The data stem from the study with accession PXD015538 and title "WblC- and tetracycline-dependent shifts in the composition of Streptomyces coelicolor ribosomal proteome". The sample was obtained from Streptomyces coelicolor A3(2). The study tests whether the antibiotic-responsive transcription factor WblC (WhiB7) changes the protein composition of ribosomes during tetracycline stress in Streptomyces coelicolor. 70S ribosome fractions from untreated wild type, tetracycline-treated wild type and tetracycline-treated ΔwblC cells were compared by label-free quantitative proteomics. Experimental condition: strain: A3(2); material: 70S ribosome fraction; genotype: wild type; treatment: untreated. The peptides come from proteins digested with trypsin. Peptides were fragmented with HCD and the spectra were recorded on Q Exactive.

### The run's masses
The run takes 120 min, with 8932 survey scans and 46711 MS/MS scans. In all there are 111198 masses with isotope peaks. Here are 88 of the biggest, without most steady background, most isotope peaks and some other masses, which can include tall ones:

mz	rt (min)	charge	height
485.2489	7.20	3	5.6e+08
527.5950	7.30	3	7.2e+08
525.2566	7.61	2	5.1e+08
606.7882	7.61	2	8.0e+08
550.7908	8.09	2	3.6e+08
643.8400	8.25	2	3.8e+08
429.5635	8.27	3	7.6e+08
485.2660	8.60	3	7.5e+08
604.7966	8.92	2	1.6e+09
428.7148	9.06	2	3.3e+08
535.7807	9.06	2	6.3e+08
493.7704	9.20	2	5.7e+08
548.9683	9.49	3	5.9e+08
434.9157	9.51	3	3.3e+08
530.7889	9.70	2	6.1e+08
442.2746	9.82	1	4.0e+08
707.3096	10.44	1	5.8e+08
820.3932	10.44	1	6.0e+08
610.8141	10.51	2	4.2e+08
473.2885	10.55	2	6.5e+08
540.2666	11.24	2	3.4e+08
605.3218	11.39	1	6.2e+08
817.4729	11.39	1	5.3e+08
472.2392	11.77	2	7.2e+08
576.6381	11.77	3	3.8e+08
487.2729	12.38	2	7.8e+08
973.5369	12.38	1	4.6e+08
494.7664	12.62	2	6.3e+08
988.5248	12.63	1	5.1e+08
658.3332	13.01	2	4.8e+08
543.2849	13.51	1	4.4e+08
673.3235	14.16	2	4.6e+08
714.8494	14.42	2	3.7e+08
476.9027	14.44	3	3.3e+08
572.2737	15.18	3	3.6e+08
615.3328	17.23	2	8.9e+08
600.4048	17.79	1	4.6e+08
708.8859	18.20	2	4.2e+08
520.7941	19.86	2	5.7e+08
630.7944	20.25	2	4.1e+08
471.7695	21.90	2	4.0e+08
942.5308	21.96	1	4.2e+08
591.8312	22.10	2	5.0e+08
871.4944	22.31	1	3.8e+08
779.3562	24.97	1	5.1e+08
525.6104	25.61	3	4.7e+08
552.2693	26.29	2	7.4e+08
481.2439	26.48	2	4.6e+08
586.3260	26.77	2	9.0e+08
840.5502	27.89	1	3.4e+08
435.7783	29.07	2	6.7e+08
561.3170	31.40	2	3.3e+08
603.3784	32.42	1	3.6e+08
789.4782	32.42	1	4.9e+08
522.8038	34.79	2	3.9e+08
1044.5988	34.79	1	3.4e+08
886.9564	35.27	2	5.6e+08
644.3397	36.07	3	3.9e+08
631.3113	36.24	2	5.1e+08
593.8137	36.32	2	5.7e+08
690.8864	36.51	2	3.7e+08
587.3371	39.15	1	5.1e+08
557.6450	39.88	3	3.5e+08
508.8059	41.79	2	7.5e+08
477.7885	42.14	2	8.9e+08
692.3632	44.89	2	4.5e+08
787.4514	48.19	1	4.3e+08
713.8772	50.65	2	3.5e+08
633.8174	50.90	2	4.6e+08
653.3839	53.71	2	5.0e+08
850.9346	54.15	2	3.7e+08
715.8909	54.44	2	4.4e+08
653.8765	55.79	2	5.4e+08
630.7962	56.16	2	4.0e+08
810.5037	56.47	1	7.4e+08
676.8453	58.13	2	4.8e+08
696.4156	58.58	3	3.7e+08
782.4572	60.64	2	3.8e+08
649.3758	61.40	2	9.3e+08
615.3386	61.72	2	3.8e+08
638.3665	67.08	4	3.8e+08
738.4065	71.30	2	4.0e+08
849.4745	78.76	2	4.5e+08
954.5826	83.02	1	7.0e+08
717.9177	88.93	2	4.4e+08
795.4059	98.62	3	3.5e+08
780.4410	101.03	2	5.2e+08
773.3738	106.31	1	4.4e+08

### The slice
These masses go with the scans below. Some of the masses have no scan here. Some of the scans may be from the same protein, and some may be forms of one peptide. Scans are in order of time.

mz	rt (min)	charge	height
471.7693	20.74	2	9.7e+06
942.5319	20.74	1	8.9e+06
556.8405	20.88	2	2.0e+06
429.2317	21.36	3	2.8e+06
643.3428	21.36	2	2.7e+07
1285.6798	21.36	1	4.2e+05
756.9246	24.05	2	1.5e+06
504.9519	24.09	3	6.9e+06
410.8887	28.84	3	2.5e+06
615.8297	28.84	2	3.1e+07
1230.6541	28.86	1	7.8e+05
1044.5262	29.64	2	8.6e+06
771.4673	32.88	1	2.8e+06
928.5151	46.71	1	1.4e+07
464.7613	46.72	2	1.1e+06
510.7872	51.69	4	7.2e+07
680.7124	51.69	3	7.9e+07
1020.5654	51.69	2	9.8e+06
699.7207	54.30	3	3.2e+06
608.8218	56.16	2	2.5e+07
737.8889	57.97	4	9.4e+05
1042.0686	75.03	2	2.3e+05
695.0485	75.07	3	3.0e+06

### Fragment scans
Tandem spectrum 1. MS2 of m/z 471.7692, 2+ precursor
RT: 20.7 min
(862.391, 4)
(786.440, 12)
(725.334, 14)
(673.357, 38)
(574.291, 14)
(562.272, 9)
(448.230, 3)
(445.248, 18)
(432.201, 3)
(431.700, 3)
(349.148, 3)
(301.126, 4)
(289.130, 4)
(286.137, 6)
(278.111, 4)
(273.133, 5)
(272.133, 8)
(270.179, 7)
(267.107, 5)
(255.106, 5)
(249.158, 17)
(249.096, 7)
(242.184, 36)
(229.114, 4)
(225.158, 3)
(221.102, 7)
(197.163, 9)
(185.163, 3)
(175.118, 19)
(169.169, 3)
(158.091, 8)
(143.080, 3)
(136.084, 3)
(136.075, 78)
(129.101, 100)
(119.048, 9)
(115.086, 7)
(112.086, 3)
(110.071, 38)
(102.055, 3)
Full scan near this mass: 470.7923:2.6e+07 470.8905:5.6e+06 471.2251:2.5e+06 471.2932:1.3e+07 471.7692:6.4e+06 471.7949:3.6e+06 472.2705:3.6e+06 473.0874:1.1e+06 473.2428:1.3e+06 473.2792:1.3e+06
Peak annotations: 175.118 (y1+), 445.248 (y4+), 574.291 (y5+), 673.357 (y6+), 786.440 (y7+), 270.179 (b2+), 158.091 (y1-NH3+), 272.133 (y2-NH3+), 129.101 (a1+), 242.184 (a2+), 229.114 (internal VE), 286.137 (internal VEG), 102.055 (immonium E), 112.086 (immonium R-NH3)
Best candidate: [+57.0215]-VLVEGVNR
Certainty: highly likely, 90%

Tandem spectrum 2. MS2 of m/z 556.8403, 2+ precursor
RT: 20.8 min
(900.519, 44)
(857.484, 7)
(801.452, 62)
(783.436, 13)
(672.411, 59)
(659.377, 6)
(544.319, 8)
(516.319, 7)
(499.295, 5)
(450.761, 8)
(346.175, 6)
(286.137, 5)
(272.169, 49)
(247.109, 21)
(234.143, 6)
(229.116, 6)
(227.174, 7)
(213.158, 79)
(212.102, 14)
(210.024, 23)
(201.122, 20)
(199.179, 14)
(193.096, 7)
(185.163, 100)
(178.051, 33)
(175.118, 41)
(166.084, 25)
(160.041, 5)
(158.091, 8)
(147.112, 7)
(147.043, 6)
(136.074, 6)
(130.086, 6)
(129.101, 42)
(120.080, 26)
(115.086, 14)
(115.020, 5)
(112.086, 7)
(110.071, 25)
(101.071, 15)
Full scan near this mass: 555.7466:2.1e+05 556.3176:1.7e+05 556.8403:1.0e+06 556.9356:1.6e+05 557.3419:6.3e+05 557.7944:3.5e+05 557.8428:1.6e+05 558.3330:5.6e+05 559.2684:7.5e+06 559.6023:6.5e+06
Peak annotations: 147.112 (y1+), 516.319 (y4+), 672.411 (y6+), 801.452 (y7+), 900.519 (y8+), 450.761 (y8++), 213.158 (b2+), 129.101 (y1-H2O+), 130.086 (y1-NH3+), 499.295 (y4-NH3+), 783.436 (y7-H2O+), 185.163 (a2+), 201.122 (internal VE-CO), 229.116 (internal VE), 286.137 (internal VEG), 112.086 (immonium R-NH3)
Best candidate: VLVEGVNRVK
Certainty: almost certain, 99%

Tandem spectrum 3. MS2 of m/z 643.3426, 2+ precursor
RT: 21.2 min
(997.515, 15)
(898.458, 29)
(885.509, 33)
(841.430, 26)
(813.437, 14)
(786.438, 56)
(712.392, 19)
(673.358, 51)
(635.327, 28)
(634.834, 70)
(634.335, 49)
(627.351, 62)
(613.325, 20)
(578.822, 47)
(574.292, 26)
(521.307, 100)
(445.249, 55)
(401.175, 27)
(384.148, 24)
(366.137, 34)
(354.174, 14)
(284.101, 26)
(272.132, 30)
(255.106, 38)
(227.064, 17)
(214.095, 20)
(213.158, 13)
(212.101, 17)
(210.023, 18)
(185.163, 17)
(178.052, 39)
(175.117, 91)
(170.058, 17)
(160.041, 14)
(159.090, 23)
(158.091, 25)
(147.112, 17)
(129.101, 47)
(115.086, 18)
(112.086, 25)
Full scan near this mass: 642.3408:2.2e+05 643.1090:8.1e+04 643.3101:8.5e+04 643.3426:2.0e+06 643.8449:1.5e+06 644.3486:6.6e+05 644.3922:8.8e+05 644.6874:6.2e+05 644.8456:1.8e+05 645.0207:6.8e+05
Against scan 1, this peptide measures about 343.15 Da heavier. Shared peaks include scan 1's y1+, y4+, y5+, y6+ and y7+. Shifted by that mass: scan 1's b2+ to 613.325 (b5+ here).
Peak annotations: 175.117 (y1+), 445.249 (y4+), 574.292 (y5+), 673.358 (y6+), 786.438 (y7+), 885.509 (y8+), 521.307 (y9++), 578.822 (y10++), 401.175 (b3+), 613.325 (b5+), 712.392 (b6+), 841.430 (b7+), 898.458 (b8+), 997.515 (b9+), 158.091 (y1-NH3+), 272.132 (y2-NH3+), 227.064 (b2-H2O+), 384.148 (b3-NH3+), 813.437 (a7+), 634.335 (p-H2O++), 634.834 (p-NH3++), 185.163 (internal VL-CO), 213.158 (internal VL), 112.086 (immonium R-NH3)
Best candidate: EDRVLVEGVNR
Certainty: almost certain, 99%

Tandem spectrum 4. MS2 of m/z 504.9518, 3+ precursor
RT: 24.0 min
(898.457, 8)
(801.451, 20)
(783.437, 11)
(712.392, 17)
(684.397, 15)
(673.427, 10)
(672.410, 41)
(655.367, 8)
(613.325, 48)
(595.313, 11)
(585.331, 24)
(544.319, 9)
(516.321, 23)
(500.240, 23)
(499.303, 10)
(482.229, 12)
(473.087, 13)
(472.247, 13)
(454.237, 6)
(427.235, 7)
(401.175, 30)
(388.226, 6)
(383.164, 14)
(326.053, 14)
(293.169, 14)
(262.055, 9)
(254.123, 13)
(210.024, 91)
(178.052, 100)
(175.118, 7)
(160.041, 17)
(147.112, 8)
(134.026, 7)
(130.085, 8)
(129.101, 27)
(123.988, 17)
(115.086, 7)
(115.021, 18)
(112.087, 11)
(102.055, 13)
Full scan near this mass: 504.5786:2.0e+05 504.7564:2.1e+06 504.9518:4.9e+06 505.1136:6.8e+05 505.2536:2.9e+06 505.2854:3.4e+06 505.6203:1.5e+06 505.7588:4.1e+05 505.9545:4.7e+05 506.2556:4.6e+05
Compared with scan 3, this peptide measures about 227.16 Da heavier. Shared peaks include scan 3's b3+, b5+, b6+ and b8+. Moved by the same mass: scan 3's y4+ to 672.410 (y6+ here), y5+ to 801.451 (y7+ here).
Peak annotations: 147.112 (y1+), 516.321 (y4+), 672.410 (y6+), 801.451 (y7+), 401.175 (b3+), 500.240 (b4+), 613.325 (b5+), 712.392 (b6+), 898.457 (b8+), 129.101 (y1-H2O+), 130.085 (y1-NH3+), 783.437 (y7-H2O+), 383.164 (b3-H2O+), 482.229 (b4-H2O+), 595.313 (b5-H2O+), 102.055 (a1+), 472.247 (a4+), 585.331 (a5+), 684.397 (a6+), 427.235 (internal GVNR), 112.087 (immonium R-NH3)
Best candidate: EDRVLVEGVNRVK
Certainty: almost certain, 99%

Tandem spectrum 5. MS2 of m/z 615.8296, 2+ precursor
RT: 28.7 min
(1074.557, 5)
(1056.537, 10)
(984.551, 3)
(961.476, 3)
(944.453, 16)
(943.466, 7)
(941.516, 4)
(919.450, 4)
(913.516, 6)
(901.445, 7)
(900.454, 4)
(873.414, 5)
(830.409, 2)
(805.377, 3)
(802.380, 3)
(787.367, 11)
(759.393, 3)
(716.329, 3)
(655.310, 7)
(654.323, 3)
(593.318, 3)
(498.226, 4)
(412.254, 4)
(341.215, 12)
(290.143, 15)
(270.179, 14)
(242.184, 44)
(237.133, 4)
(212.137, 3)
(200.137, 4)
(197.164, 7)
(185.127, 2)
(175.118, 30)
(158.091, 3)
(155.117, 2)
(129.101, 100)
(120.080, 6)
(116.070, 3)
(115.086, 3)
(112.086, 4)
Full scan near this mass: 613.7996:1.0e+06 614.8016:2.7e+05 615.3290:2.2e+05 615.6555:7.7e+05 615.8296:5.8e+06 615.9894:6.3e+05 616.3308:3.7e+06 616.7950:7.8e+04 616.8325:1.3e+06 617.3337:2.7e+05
Peak annotations: 175.118 (y1+), 290.143 (y2+), 961.476 (y8+), 1074.557 (y9+), 270.179 (b2+), 341.215 (b3+), 412.254 (b4+), 941.516 (b8+), 1056.537 (b9+), 158.091 (y1-NH3+), 654.323 (y5-H2O+), 655.310 (y5-NH3+), 802.380 (y6-NH3+), 873.414 (y7-NH3+), 943.466 (y8-H2O+), 944.453 (y8-NH3+), 129.101 (a1+), 242.184 (a2+), 913.516 (a8+), 185.127 (internal IA), 498.226 (internal PRED), 112.086 (immonium R-NH3), 120.080 (immonium F)
Best candidate: [+57.0215]-VIAAFPREDR
Certainty: highly likely, 85%

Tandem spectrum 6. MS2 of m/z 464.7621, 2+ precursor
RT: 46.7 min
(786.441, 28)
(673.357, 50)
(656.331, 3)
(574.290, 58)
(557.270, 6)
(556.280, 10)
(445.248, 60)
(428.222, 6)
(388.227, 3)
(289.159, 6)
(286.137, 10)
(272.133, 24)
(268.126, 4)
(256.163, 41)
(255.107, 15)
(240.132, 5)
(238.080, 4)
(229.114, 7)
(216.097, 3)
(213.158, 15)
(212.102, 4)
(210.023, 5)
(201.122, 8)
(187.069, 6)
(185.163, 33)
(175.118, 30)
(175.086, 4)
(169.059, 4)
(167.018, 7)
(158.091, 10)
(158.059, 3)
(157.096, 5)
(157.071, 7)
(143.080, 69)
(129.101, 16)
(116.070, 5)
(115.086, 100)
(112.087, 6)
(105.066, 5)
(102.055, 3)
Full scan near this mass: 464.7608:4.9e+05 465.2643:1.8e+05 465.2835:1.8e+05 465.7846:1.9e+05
Relative to scan 1, this peptide measures about 14.01 Da lighter. Recurring here: scan 1's y1+, y4+, y5+, y6+ and y7+. Moved by the same mass: scan 1's b2+ to 256.163.
Peak annotations: 175.118 (y1+), 289.159 (y2+), 388.227 (y3+), 445.248 (y4+), 574.290 (y5+), 673.357 (y6+), 786.441 (y7+), 143.080 (b1+), 256.163 (b2+), 158.091 (y1-NH3+), 272.133 (y2-NH3+), 428.222 (y4-NH3+), 556.280 (y5-H2O+), 656.331 (y6-NH3+), 115.086 (a1+), 129.101 (internal GV-CO), 157.096 (internal GV), 169.059 (internal EG-H2O), 185.163 (internal LV-CO), 187.069 (internal EG), 201.122 (internal VE-CO), 213.158 (internal LV), 229.114 (internal VE), 268.126 (internal VEG-H2O), 286.137 (internal VEG), 102.055 (immonium E), 112.087 (immonium R-NH3)
Best candidate: [+43.0058]-VLVEGVNR
Certainty: highly likely, 90%

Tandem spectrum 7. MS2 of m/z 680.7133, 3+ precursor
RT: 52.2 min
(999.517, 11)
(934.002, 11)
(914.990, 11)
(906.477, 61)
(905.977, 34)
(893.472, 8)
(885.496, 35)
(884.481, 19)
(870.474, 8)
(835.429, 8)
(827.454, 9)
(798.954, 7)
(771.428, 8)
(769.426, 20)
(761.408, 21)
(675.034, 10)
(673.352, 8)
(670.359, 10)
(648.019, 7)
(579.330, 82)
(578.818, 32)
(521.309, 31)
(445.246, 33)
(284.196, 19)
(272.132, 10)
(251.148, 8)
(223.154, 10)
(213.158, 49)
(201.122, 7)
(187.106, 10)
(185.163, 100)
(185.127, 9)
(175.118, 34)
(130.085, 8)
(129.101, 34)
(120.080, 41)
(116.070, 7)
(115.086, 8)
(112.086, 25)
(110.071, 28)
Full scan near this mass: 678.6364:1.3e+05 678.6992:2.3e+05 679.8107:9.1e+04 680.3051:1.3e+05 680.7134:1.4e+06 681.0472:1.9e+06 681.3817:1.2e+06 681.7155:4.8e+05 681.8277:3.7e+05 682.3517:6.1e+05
Compared with scan 3, this peptide measures about 754.45 Da heavier. The peaks in common include that scan's y1+, y4+, y6+, y8+, y9++ and y10++.
Peak annotations: 175.118 (y1+), 445.246 (y4+), 673.352 (y6+), 885.496 (y8+), 521.309 (y9++), 578.818 (y10++), 213.158 (b2+), 284.196 (b3+), 884.481 (b8+), 999.517 (b9+), 272.132 (y2-NH3+), 769.426 (y7-NH3+), 761.408 (y13-NH3++), 870.474 (y15-NH3++), 905.977 (y16-NH3++), 185.163 (a2+), 675.034 (p-NH3+++), 185.127 (internal IA), 112.086 (immonium R-NH3), 120.080 (immonium F), 906.477 (y16-NH3++ M+1)
Best candidate: VIAAFPREDRVLVEGVNR
Certainty: highly likely, 90%

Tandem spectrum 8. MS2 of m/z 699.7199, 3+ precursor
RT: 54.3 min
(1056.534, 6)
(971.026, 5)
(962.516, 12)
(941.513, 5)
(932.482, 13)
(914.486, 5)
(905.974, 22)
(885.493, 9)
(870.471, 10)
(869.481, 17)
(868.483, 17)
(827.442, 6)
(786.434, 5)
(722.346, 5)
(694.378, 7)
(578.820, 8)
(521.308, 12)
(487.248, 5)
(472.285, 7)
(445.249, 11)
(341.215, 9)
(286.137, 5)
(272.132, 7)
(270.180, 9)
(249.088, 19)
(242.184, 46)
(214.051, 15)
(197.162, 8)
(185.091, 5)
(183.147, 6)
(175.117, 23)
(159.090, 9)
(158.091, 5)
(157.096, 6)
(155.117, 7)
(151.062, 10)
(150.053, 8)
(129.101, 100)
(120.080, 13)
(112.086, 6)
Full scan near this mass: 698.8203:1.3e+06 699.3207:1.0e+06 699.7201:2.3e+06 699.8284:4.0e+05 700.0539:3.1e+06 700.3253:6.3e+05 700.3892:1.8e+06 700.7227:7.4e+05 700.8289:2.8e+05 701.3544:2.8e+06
Peak annotations: 175.117 (y1+), 445.249 (y4+), 786.434 (y7+), 521.308 (y9++), 578.820 (y10++), 914.486 (y16++), 971.026 (y17++), 157.096 (b1+), 270.180 (b2+), 341.215 (b3+), 941.513 (b8+), 1056.534 (b9+), 158.091 (y1-NH3+), 272.132 (y2-NH3+), 868.483 (y8-NH3+), 905.974 (y16-NH3++), 962.516 (y17-NH3++), 129.101 (a1+), 242.184 (a2+), 286.137 (internal VEG), 112.086 (immonium R-NH3), 120.080 (immonium F), 869.481 (y8-NH3+ M+1)
Best candidate: [+57.0215]-VIAAFPREDRVLVEGVNR
Certainty: about even, 40%

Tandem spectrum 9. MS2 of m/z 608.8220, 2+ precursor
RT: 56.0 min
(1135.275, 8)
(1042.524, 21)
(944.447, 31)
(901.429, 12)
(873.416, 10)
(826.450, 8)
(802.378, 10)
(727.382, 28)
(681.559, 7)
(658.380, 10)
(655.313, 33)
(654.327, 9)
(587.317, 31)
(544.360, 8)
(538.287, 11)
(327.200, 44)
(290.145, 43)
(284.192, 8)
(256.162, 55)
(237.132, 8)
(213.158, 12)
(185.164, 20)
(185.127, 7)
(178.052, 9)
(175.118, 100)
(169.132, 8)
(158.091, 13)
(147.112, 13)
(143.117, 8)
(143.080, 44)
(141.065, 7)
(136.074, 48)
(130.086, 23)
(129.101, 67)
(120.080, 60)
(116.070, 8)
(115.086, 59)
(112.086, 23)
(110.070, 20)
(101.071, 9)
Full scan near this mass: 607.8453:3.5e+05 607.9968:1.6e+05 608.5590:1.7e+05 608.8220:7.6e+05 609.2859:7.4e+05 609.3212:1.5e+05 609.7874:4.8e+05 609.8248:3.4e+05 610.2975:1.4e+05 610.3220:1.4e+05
Against scan 5, the neutral mass is about 14.02 Da lighter. The peaks in common include scan 5's y1+ and y2+. Moved by the same mass: scan 5's b2+ to 256.162, b3+ to 327.200, b9+ to 1042.524.
Peak annotations: 175.118 (y1+), 290.145 (y2+), 143.080 (b1+), 256.162 (b2+), 327.200 (b3+), 1042.524 (b9+), 158.091 (y1-NH3+), 654.327 (y5-H2O+), 655.313 (y5-NH3+), 802.378 (y6-NH3+), 873.416 (y7-NH3+), 944.447 (y8-NH3+), 115.086 (a1+), 185.127 (internal IA), 112.086 (immonium R-NH3), 120.080 (immonium F)
Best candidate: [+43.0058]-VIAAFPREDR
Certainty: highly likely, 90%

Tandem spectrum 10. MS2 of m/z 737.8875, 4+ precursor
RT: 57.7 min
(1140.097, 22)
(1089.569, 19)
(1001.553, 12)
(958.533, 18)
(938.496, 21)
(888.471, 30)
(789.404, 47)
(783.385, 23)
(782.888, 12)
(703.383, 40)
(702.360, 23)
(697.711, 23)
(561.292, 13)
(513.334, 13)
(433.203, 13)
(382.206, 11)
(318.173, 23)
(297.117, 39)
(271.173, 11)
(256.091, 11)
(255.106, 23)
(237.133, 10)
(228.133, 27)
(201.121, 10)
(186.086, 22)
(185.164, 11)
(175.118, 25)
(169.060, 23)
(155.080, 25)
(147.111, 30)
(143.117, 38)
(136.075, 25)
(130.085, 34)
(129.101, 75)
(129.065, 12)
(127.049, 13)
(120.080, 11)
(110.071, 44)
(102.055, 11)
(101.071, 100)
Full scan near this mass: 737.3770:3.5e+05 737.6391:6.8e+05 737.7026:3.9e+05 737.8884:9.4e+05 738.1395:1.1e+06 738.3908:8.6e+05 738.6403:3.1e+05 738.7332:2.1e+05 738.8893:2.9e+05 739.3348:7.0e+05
Peak annotations: 147.111 (y1+), 318.173 (y3+), 433.203 (y4+), 561.292 (y5+), 789.404 (y7+), 888.471 (y8+), 1001.553 (y9+), 129.101 (y1-H2O+), 130.085 (y1-NH3+), 127.049 (b2-H2O+), 255.106 (b3-H2O+), 256.091 (b3-NH3+), 186.086 (internal AGG), 228.133 (internal GGI), 101.071 (immonium Q), 102.055 (immonium E), 110.071 (immonium H)
Best candidate: GSQAGGIVTTEAPIHVSNVQLVVEKDGNK isolated at M+1
Certainty: about even, 45%
Other candidates: GSQAGGIVTTEAPIHVSN[+0.9840]VQLVVEKDGNK (less likely, 25%); GSQAGGIVTTEAPIHVSNVQ[+0.9840]LVVEKDGNK (less likely, 10%)

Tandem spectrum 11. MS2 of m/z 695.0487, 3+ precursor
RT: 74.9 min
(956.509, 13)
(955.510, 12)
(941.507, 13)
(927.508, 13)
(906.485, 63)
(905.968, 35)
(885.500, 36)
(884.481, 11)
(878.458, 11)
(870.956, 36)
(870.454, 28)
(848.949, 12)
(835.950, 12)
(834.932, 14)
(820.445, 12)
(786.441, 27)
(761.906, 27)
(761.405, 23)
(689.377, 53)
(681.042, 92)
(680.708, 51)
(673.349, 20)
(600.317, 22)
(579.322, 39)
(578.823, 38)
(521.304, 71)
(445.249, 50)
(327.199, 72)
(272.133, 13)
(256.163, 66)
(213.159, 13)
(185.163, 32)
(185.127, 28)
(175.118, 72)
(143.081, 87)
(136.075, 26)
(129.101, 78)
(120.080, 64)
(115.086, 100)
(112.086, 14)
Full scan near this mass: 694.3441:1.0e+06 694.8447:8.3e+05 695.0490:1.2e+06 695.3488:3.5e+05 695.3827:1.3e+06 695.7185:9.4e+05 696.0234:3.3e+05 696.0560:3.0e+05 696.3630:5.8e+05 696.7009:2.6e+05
Compared with scan 7, the neutral mass is about 43.01 Da heavier. Shared peaks include that scan's y1+, y4+, y6+, y8+, y9++ and y10++. Shifted by that mass: that scan's b2+ to 256.163, b3+ to 327.199, b8+ to 927.508.
Peak annotations: 175.118 (y1+), 445.249 (y4+), 673.349 (y6+), 786.441 (y7+), 885.500 (y8+), 521.304 (y9++), 578.823 (y10++), 143.081 (b1+), 256.163 (b2+), 327.199 (b3+), 927.508 (b8+), 272.133 (y2-NH3+), 761.405 (y13-NH3++), 834.932 (y14-NH3++), 870.454 (y15-NH3++), 905.968 (y16-NH3++), 115.086 (a1+), 689.377 (p-NH3+++), 185.127 (internal IA), 185.163 (internal VL-CO), 213.159 (internal VL), 112.086 (immonium R-NH3), 120.080 (immonium F), 579.322 (y10++ M+1), 761.906 (y13-NH3++ M+1), 870.956 (y15-NH3++ M+1)
Best candidate: [+43.0058]-VIAAFPREDRVLVEGVNR
Certainty: highly likely, 90%

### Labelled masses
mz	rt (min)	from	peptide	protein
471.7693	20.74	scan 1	[+57.0215]-VLVEGVNR	rplX
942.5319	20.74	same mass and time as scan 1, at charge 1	[+57.0215]-VLVEGVNR	rplX
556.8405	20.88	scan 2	VLVEGVNRVK	rplX
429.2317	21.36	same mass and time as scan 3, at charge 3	EDRVLVEGVNR	rplX
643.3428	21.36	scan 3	EDRVLVEGVNR	rplX
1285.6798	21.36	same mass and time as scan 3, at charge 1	EDRVLVEGVNR	rplX
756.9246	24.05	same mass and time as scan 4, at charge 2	EDRVLVEGVNRVK	rplX
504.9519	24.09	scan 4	EDRVLVEGVNRVK	rplX
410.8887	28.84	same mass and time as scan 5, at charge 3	[+57.0215]-VIAAFPREDR	rplX
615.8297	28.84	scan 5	[+57.0215]-VIAAFPREDR	rplX
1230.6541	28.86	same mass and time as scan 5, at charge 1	[+57.0215]-VIAAFPREDR	rplX
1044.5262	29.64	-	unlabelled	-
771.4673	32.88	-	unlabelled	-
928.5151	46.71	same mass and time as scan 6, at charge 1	[+43.0058]-VLVEGVNR	rplX
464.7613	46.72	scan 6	[+43.0058]-VLVEGVNR	rplX
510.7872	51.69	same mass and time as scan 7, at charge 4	VIAAFPREDRVLVEGVNR	rplX
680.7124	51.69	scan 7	VIAAFPREDRVLVEGVNR	rplX
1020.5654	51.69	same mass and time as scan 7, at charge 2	VIAAFPREDRVLVEGVNR	rplX
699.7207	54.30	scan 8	[+57.0215]-VIAAFPREDRVLVEGVNR (only a guess)	rplX, if the peptide is right
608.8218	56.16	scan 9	[+43.0058]-VIAAFPREDR	rplX
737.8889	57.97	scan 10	GSQAGGIVTTEAPIHVSNVQLVVEKDGNK isolated at M+1 (only a guess)	rplX, if the peptide is right
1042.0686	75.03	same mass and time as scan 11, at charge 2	[+43.0058]-VIAAFPREDRVLVEGVNR	rplX
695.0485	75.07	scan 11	[+43.0058]-VIAAFPREDRVLVEGVNR	rplX

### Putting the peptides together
- Scans 1, 2, 3, 4, 5, 6, 7, 9 and 11: 6 peptides of Large ribosomal subunit protein uL24 (rplX, Q9L0C9). These scans cover residues 23-42 of its 107 residues. Scans 8 and 10 may belong here too.